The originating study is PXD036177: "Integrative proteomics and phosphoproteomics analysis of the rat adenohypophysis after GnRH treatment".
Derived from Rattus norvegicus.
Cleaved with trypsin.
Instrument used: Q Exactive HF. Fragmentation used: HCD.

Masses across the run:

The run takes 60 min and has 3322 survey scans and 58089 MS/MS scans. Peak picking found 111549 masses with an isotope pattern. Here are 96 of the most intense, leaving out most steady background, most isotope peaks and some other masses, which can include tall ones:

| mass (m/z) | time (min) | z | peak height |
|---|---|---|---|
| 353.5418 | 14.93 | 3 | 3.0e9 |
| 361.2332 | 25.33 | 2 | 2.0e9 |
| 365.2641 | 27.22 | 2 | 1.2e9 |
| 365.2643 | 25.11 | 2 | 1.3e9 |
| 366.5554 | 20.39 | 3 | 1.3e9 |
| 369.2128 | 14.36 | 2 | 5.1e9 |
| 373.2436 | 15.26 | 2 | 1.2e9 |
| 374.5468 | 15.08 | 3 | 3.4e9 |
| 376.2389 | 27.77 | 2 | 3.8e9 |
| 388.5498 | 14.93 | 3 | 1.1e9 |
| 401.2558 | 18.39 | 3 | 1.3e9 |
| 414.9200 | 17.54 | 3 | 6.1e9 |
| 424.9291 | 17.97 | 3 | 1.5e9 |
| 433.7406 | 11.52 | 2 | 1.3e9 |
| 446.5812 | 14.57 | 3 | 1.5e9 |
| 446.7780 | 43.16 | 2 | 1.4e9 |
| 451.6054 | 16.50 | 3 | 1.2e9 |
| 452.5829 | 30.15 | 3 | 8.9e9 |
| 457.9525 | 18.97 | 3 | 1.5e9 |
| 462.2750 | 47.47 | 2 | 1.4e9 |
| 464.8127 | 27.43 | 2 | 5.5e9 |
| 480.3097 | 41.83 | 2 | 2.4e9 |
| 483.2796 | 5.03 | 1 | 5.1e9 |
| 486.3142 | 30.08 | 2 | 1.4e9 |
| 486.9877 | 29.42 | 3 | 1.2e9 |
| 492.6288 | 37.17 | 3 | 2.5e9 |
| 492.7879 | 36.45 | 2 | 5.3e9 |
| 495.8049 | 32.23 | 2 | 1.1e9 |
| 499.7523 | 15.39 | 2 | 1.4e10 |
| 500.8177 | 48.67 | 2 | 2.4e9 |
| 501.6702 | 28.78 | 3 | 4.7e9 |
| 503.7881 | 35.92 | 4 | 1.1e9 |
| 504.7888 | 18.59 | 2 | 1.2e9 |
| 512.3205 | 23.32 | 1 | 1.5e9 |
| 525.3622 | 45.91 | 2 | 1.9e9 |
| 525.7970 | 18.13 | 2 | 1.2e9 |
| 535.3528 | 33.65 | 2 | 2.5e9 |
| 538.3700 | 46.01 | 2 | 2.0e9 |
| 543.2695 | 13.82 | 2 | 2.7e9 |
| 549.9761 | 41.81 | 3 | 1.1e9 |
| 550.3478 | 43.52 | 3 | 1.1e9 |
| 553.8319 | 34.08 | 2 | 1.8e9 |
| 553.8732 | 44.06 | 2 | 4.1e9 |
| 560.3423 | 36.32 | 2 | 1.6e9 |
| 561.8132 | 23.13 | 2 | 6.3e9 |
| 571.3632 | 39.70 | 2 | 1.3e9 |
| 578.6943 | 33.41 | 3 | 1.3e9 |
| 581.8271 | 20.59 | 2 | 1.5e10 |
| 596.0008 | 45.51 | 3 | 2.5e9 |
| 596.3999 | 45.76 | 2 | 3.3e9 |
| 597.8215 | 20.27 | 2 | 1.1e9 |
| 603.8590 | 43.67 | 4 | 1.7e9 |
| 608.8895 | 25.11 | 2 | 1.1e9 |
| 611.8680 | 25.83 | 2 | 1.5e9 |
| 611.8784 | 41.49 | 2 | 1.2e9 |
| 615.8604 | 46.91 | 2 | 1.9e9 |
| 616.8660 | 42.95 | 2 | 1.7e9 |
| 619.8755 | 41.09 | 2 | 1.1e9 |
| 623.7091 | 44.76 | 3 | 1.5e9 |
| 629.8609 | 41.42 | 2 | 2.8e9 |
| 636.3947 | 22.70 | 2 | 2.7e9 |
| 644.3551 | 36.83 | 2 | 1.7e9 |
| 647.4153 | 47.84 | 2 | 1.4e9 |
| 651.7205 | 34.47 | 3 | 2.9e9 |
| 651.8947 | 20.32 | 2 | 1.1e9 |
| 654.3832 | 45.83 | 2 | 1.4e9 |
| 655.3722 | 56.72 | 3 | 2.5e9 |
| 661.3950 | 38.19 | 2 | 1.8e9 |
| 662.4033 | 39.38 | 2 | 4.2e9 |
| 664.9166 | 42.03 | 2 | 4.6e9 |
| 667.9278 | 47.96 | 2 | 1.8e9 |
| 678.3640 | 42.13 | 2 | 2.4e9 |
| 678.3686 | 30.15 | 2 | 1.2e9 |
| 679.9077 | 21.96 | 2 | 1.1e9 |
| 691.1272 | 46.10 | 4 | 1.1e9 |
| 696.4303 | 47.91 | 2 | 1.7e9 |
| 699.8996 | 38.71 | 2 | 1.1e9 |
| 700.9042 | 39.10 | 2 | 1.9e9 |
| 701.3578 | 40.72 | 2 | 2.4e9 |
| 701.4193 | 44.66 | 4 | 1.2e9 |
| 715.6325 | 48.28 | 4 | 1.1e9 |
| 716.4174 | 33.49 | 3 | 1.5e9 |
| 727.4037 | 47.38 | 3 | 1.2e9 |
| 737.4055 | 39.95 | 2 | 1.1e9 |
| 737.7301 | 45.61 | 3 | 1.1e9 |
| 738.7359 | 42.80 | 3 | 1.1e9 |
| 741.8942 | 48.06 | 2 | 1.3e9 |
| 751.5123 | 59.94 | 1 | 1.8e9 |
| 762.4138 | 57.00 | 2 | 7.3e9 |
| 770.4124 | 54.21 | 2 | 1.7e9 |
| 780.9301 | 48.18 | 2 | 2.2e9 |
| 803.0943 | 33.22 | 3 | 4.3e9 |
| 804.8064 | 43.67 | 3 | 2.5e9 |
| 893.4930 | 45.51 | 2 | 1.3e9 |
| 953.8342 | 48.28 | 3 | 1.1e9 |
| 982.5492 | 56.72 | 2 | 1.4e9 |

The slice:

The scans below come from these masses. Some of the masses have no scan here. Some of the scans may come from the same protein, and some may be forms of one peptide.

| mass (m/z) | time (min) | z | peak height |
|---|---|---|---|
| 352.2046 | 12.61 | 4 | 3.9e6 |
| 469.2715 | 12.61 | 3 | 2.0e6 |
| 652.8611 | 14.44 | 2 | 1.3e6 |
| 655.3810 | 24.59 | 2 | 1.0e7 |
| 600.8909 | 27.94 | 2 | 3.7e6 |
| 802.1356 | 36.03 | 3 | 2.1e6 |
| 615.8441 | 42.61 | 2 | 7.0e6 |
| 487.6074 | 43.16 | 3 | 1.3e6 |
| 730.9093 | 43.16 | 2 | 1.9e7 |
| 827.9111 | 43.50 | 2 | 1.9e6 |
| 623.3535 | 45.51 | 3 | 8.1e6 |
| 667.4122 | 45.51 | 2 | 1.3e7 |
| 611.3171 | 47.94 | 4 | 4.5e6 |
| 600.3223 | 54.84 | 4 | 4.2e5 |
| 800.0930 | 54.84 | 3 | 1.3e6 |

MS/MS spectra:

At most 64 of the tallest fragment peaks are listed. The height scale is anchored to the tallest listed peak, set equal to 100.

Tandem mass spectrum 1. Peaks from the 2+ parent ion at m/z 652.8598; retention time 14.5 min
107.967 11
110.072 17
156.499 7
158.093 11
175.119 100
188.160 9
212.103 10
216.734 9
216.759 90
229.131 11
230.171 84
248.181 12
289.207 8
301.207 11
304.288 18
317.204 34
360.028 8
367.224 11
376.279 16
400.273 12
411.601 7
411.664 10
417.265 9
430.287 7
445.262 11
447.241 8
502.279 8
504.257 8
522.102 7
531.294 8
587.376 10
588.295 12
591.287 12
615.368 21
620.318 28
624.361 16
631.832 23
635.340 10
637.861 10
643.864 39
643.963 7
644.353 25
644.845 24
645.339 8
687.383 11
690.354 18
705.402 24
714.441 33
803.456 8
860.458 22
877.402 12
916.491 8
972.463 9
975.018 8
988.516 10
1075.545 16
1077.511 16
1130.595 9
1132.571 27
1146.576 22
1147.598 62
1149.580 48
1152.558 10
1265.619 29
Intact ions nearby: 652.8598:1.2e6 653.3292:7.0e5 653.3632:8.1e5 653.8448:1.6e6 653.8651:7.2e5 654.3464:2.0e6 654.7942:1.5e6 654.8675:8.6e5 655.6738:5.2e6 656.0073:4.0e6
Annotation: 175.119 [y1 +R], 504.257 [y5], 591.287 [y6 +S], 690.354 [y7 +V], 860.458 [y9 +GL], 988.516 [y10 +Q], 317.204 [b1 +[TMT6plex]-S], 445.262 [b2 +Q], 502.279 [b3 +G], 615.368 [b4 +L], 714.441 [b5 +V], 1130.595 [b10], 158.093 [y1-NH3], 229.131 [y2-NH3], 289.207 [a1], 417.265 [a2], 587.376 [a4], 643.864 [p-H2O^2], 644.353 [p-NH3^2], 230.171 [tag ion]
Likeliest peptide: [TMT6plex]-SQGLVSGSNAR (confidence 0.99)

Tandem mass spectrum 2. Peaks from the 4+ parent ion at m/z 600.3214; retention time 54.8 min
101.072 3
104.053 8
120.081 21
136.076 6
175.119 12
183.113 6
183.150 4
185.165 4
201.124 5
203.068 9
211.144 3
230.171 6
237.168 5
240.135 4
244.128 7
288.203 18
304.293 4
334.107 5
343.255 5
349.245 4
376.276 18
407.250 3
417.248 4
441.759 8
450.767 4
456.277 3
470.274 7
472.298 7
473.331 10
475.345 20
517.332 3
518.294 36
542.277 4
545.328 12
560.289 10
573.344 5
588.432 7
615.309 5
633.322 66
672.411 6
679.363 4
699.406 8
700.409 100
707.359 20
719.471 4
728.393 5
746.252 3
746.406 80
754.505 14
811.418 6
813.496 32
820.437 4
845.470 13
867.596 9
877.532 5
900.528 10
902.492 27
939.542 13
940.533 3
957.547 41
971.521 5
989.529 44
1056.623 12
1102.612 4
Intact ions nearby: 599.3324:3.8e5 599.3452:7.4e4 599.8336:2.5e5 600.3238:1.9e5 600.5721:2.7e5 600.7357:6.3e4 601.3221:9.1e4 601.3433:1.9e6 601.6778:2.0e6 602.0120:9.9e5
Annotation: 376.276 [y1 +K[TMT6plex]], 475.345 [y2 +V], 588.432 [y3 +I], 719.471 [y4 +M], 877.532 [y6 +SA], 746.406 [y12^2], 560.289 [b4], 707.359 [b5 +F], 820.437 [b6 +I], 542.277 [b4-H2O], 679.363 [a5], 104.053 [Imm-M], 120.081 [Imm-F], 230.171 [tag ion]
Likeliest peptide: [TMT6plex]-DGGTFISDADDVVSAMIVK[TMT6plex] (confidence 0.99)

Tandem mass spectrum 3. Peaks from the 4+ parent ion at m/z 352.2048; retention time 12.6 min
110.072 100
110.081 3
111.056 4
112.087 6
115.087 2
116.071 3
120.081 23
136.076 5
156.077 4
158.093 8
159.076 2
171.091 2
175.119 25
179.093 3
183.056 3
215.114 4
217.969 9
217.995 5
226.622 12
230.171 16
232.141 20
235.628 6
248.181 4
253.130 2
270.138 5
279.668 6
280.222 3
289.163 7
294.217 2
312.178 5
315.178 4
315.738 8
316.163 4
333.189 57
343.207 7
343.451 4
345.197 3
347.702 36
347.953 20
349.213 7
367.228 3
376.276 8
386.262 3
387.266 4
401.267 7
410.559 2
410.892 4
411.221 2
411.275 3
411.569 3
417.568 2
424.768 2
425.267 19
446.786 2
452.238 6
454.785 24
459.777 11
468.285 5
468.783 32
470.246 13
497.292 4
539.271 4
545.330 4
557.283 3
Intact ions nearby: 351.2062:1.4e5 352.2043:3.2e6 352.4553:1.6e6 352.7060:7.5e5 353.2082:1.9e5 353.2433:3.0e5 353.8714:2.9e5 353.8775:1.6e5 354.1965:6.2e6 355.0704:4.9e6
Annotation: 175.119 [y1 +R], 232.141 [y2 +G], 333.189 [y3 +T], 470.246 [y4 +H], 235.628 [y4^2], 557.283 [y5 +S], 294.217 [b1^2 +[TMT6plex]-K[TMT6plex]], 425.267 [b3^2 +DF], 468.783 [b4^2 +S], 158.093 [y1-NH3], 215.114 [y2-NH3], 315.178 [y3-H2O], 316.163 [y3-NH3], 452.238 [y4-H2O], 226.622 [y4-H2O^2], 539.271 [y5-H2O], 270.138 [y5-H2O^2], 459.777 [b4-H2O^2], 347.702 [p-H2O^4], 159.076 [internal-TG], 110.072 [Imm-H], 112.087 [Imm-R-NH3], 120.081 [Imm-F], 230.171 [tag ion], 347.953 [p-H2O^4 iso1]
Likeliest peptide: [TMT6plex]-K[TMT6plex]DFSHTGR (confidence 0.99)

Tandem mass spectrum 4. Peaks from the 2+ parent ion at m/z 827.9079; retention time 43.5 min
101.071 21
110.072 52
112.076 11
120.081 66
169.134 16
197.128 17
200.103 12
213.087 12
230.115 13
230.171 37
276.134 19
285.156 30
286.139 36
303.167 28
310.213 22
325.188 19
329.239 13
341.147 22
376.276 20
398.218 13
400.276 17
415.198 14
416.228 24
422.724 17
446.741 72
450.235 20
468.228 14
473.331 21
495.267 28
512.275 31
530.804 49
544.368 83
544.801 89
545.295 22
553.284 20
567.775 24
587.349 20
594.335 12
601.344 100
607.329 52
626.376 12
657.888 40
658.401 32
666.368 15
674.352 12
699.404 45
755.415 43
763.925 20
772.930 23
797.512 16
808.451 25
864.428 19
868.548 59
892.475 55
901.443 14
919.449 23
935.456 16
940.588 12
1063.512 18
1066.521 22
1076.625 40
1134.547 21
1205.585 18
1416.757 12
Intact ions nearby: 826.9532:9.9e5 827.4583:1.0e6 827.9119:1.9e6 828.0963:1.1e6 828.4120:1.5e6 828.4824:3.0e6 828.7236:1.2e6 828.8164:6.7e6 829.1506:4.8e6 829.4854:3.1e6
Annotation: -
Likeliest peptide: unknown

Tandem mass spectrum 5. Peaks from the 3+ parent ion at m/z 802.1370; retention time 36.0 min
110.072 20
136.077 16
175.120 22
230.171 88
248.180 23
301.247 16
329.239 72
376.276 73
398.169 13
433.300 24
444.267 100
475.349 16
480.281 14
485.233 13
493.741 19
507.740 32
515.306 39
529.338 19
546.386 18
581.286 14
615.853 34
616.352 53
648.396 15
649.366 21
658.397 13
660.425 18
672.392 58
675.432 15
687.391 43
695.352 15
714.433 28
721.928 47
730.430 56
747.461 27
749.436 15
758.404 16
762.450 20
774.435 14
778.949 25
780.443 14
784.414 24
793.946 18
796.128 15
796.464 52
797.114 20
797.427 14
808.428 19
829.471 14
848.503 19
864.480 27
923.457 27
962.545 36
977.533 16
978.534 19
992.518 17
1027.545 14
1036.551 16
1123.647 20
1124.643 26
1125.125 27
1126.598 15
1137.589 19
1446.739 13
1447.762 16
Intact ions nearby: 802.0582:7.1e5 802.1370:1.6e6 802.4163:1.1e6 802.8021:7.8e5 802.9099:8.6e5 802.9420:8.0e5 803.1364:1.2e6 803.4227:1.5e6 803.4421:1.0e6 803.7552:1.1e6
Annotation: 376.276 [y1 +K[TMT6plex]], 475.349 [y2 +V], 660.425 [y4 +GQ], 747.461 [y5 +S], 848.503 [y6 +T], 962.545 [y7 +N], 444.267 [b2 +[TMT6plex]-DV], 615.853 [b7^2], 672.392 [b8^2 +L], 721.928 [b9^2 +V], 778.949 [b10^2 +N], 829.471 [b11^2 +T], 730.430 [y5-NH3], 864.480 [b12-NH3^2], 796.128 [p-H2O^3], 796.464 [p-NH3^3], 230.171 [tag ion]
Likeliest peptide: [TMT6plex]-DVK[TMT6plex]PSNMLVNTSGQVK[TMT6plex] (confidence 0.98)

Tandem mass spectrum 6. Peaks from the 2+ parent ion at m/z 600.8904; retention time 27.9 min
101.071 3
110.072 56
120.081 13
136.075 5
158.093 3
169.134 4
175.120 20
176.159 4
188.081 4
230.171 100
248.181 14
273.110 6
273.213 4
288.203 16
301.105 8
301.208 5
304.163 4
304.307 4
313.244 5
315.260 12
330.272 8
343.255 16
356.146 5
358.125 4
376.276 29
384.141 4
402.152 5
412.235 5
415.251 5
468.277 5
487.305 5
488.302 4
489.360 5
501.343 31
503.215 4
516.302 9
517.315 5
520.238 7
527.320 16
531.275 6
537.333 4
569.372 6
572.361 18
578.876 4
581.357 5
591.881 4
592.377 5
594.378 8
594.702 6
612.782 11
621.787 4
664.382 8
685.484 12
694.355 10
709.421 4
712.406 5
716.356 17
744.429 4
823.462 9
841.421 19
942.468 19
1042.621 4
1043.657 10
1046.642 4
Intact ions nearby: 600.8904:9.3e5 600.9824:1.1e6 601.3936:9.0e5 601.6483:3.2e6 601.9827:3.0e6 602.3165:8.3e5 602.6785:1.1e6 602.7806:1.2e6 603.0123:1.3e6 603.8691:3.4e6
Annotation: 376.276 [y1 +K[TMT6plex]], 489.360 [y2 +L], 685.484 [y4 +PV], 301.208 [b1 +[TMT6plex]-A], 415.251 [b2 +N], 516.302 [b3 +T], 273.213 [a1], 488.302 [a3], 591.881 [p-H2O^2], 592.377 [p-NH3^2], 230.171 [tag ion]
Likeliest peptide: [TMT6plex]-ANTPVLK[TMT6plex] (confidence 0.90)
Probably co-isolated: [TMT6plex]-HTLAGNFNPVSEER, 3+, precursor 600.65. Ions: 175.120 [y1], 304.163 [y2], 468.277 [b2], 520.238 [y4], 581.357 [b3], 709.421 [b5], 716.356 [y6], 823.462 [b6]

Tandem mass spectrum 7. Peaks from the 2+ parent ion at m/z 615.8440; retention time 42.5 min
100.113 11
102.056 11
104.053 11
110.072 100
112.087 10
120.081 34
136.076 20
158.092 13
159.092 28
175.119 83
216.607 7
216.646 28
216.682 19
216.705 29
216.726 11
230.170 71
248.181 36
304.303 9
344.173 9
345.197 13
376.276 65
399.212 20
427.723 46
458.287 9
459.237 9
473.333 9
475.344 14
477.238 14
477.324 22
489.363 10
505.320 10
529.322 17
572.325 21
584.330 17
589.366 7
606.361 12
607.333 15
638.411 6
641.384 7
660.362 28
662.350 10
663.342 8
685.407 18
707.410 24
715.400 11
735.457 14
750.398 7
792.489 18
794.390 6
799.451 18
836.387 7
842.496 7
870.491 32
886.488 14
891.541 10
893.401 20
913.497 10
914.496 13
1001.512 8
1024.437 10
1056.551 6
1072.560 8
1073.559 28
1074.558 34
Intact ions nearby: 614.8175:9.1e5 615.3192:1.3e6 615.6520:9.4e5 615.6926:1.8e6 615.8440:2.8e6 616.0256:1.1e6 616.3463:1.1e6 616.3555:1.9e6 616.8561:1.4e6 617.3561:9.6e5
Annotation: 175.119 [y1 +R], 886.488 [y7], 345.197 [b1 +[TMT6plex]-D], 459.237 [b2 +N], 572.325 [b3 +L], 685.407 [b4 +L], 799.451 [b5 +N], 870.491 [b6 +A], 158.092 [y1-NH3], 344.173 [y2-NH3], 842.496 [a6], 607.333 [p-NH3^2], 112.087 [Imm-R-NH3], 159.092 [Imm-W], 230.170 [tag ion]
Likeliest peptide: [TMT6plex]-DNLLNAWR (confidence 0.99)
Probably co-isolated: [TMT6plex]-IDAMHGVVGPYVK[TMT6plex], 3+, precursor 615.36. Ions: 376.276 [y1], 475.344 [y2], 529.322 [b3], 638.411 [y3], 660.362 [b4], 735.457 [y4]

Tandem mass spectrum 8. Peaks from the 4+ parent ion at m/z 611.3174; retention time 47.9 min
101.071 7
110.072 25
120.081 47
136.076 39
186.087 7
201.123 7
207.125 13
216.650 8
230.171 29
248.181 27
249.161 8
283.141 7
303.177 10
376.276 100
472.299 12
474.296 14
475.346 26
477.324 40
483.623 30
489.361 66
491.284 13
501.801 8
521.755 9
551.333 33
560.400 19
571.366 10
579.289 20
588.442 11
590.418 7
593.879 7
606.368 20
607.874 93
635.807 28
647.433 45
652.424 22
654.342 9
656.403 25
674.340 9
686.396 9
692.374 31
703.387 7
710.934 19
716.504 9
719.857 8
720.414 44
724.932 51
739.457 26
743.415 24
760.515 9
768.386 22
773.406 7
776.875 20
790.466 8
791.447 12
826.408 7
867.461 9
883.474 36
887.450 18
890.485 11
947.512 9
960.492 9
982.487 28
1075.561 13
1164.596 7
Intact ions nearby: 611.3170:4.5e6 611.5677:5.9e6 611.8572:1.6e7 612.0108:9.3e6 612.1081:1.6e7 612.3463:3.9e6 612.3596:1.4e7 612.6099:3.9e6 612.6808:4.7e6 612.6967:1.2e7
Annotation: 303.177 [y2 +QR], 579.289 [y4 +FE], 692.374 [y5 +L], 791.447 [y6 +V], 521.755 [b6^2], 635.807 [b8^2 +LD], 719.857 [b10^2 +PA], 776.875 [b11^2 +N], 826.408 [b12^2 +V], 101.071 [Imm-Q], 110.072 [Imm-H], 120.081 [Imm-F], 230.171 [tag ion]
Likeliest peptide: [TMT6plex]-EHDFFHLDPANVVLFEQR (confidence 0.90)
Probably co-isolated: [TMT6plex]-NFYNVDISYLK[TMT6plex], 3+, precursor 612.01. Ions: 376.276 [y1], 489.361 [y2], 491.284 [b2], 652.424 [y3], 654.342 [b3], 739.457 [y4], 768.386 [b4], 867.461 [b5], 982.487 [b6]

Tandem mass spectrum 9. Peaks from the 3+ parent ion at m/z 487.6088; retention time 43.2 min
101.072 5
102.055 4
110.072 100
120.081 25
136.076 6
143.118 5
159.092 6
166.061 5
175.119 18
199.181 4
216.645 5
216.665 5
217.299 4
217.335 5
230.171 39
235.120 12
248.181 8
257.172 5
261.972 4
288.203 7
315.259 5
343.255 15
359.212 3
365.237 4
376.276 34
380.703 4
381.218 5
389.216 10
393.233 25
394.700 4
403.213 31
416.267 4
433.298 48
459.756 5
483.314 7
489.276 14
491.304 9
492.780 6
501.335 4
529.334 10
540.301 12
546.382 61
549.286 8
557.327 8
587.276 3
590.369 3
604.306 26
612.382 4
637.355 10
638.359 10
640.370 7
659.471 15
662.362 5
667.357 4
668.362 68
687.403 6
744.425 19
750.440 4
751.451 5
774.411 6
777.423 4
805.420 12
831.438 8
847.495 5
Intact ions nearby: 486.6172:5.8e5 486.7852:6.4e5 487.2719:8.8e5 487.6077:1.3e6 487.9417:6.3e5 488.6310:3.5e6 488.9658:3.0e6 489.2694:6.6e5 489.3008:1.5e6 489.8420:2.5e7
Annotation: 175.119 [y1 +R], 489.276 [y4 +NTV], 604.306 [y5 +D], 774.411 [y7 +GL], 831.438 [y8 +G], 343.255 [b1 +[TMT6plex]-L], 529.334 [b2 +W], 687.403 [b4 +TG], 744.425 [b5 +G], 587.276 [y5-NH3], 315.259 [a1], 501.335 [a2], 159.092 [Imm-W], 230.171 [tag ion]
Likeliest peptide: [TMT6plex]-LWTGGLDNTVR (confidence 0.99)

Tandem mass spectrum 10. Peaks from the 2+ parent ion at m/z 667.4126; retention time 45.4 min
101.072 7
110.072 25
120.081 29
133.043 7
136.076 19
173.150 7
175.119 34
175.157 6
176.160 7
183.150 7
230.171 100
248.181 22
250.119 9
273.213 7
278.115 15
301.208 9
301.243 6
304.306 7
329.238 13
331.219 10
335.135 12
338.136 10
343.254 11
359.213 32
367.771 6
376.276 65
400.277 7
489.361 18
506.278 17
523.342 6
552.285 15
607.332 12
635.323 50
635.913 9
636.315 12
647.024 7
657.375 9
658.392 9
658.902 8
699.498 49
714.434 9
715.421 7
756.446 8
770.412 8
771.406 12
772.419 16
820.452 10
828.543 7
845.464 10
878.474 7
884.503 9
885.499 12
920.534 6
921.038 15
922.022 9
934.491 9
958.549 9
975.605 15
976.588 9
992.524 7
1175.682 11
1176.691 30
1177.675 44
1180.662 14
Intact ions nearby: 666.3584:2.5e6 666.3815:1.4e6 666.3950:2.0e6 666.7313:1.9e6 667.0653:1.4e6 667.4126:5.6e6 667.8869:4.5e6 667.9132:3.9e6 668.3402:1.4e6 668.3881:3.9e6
Annotation: 376.276 [y1 +K[TMT6plex]], 489.361 [y2 +L], 699.498 [y4 +PL], 828.543 [y5 +E], 975.605 [y6 +F], 359.213 [b1 +[TMT6plex]-E], 506.278 [b2 +F], 635.323 [b3 +E], 845.464 [b5 +PL], 958.549 [b6 +L], 331.219 [a1], 607.332 [a3], 658.902 [p-NH3^2], 120.081 [Imm-F], 230.171 [tag ion]
Likeliest peptide: [TMT6plex]-EFEPLLK[TMT6plex] (confidence 0.99)

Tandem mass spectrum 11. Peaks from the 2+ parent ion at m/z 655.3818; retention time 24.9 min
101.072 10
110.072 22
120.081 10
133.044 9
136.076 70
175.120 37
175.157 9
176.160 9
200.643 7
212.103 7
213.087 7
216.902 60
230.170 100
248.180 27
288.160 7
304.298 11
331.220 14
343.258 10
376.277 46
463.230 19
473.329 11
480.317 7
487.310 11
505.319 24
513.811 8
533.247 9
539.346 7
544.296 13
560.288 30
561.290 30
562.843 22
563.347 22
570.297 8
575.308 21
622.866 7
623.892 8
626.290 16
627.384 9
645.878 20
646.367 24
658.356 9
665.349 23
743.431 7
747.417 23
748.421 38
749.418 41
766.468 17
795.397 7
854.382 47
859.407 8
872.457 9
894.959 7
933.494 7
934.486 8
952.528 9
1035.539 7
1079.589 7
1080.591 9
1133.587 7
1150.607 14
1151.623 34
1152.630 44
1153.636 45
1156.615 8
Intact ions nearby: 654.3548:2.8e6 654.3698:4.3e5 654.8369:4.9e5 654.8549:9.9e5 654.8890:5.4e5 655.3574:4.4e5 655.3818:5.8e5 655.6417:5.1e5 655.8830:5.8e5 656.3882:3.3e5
Annotation: 376.277 [y1 +K[TMT6plex]], 539.346 [y2 +Y], 766.468 [y4 +NI], 952.528 [y6 +AD], 544.296 [b4], 934.486 [b7 +NIY], 136.076 [Imm-Y], 230.170 [tag ion]
Likeliest peptide: [TMT6plex]-GAADNIYK[TMT6plex] (confidence 0.95)
Probably co-isolated: [TMT6plex]-TPM[Oxidation]YGSQTPMYGSGSR, 3+, precursor 655.64. Ions: 175.120 [y1], 463.230 [y5], 575.308 [b3], 626.290 [y6], 795.397 [b5], 854.382 [y8]

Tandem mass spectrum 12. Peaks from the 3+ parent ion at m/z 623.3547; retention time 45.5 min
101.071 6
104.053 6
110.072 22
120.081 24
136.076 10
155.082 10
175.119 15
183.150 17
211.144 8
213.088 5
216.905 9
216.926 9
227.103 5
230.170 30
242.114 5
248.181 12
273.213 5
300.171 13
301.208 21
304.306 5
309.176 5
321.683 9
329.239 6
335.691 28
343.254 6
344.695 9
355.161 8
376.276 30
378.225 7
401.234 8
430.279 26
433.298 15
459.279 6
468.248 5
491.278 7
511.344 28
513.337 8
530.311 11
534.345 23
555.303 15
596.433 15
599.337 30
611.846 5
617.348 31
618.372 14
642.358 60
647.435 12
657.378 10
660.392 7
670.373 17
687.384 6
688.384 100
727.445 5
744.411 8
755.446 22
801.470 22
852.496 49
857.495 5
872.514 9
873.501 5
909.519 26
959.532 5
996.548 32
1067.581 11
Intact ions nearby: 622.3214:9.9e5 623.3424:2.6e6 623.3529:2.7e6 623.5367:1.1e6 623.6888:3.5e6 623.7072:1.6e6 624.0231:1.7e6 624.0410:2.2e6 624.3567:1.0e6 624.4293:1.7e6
Annotation: 175.119 [y1 +R], 430.279 [y4 +LAA], 642.358 [y6 +PD], 321.683 [y6^2], 755.446 [y7 +L], 378.225 [y7^2], 852.496 [y8 +P], 909.519 [y9 +G], 996.548 [y10 +S], 1067.581 [y11 +A], 301.208 [b1 +[TMT6plex]-A], 459.279 [b3 +SA], 530.311 [b4 +A], 617.348 [b5 +S], 688.384 [b6 +A], 801.470 [b7 +L], 872.514 [b8 +A], 959.532 [b9 +S], 300.171 [y3-NH3], 599.337 [b5-H2O], 670.373 [b6-H2O], 273.213 [a1], 660.392 [a6], 155.082 [internal-GP], 183.150 [internal-PL-CO], 211.144 [internal-PL], 213.088 [internal-PD], 242.114 [internal-SGP], 468.248 [internal-PDLAA], 230.170 [tag ion]
Likeliest peptide: [TMT6plex]-ASAASALASGPLPDLAAR (confidence 0.99)

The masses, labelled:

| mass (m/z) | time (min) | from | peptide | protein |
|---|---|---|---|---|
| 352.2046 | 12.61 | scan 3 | [TMT6plex]-K[TMT6plex]DFSHTGR | Mcm4 |
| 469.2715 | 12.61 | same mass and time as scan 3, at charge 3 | [TMT6plex]-K[TMT6plex]DFSHTGR | Mcm4 |
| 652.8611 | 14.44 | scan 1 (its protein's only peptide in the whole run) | [TMT6plex]-SQGLVSGSNAR | Eif2b4 (rests on one peptide) |
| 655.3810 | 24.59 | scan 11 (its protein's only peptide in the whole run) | [TMT6plex]-GAADNIYK[TMT6plex] | Msh3 (rests on one peptide) |
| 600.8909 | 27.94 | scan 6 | [TMT6plex]-ANTPVLK[TMT6plex] | a variant or close relative of Tle4 |
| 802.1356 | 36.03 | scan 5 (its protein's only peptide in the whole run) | [TMT6plex]-DVK[TMT6plex]PSNMLVNTSGQVK[TMT6plex] | Map2k5 (rests on one peptide) |
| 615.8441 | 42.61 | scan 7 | [TMT6plex]-DNLLNAWR | Tle4 (or a close relative) |
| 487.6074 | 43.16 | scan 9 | [TMT6plex]-LWTGGLDNTVR | Tle4 (or a close relative) |
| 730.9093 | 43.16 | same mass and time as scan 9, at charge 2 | [TMT6plex]-LWTGGLDNTVR | Tle4 (or a close relative) |
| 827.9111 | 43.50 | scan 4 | unknown | - |
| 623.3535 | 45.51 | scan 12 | [TMT6plex]-ASAASALASGPLPDLAAR | Uap1l1 |
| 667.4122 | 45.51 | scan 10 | [TMT6plex]-EFEPLLK[TMT6plex] | Uap1l1 |
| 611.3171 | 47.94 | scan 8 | [TMT6plex]-EHDFFHLDPANVVLFEQR | Uap1l1 |
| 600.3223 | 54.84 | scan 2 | [TMT6plex]-DGGTFISDADDVVSAMIVK[TMT6plex] | Iws1 |
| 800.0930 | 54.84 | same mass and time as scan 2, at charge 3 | [TMT6plex]-DGGTFISDADDVVSAMIVK[TMT6plex] | Iws1 |

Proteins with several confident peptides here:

- Scans 6, 7 and 9: 3 peptides of Transducin-like enhancer protein 4 (Tle4, Q07141) or of its close relatives.
- Scans 8, 10 and 12: 3 peptides of UDP-N-acetylhexosamine pyrophosphorylase-like protein 1 (Uap1l1, B5DEH4). These scans cover residues 53-70, 183-200 and 347-353 of its 507 residues.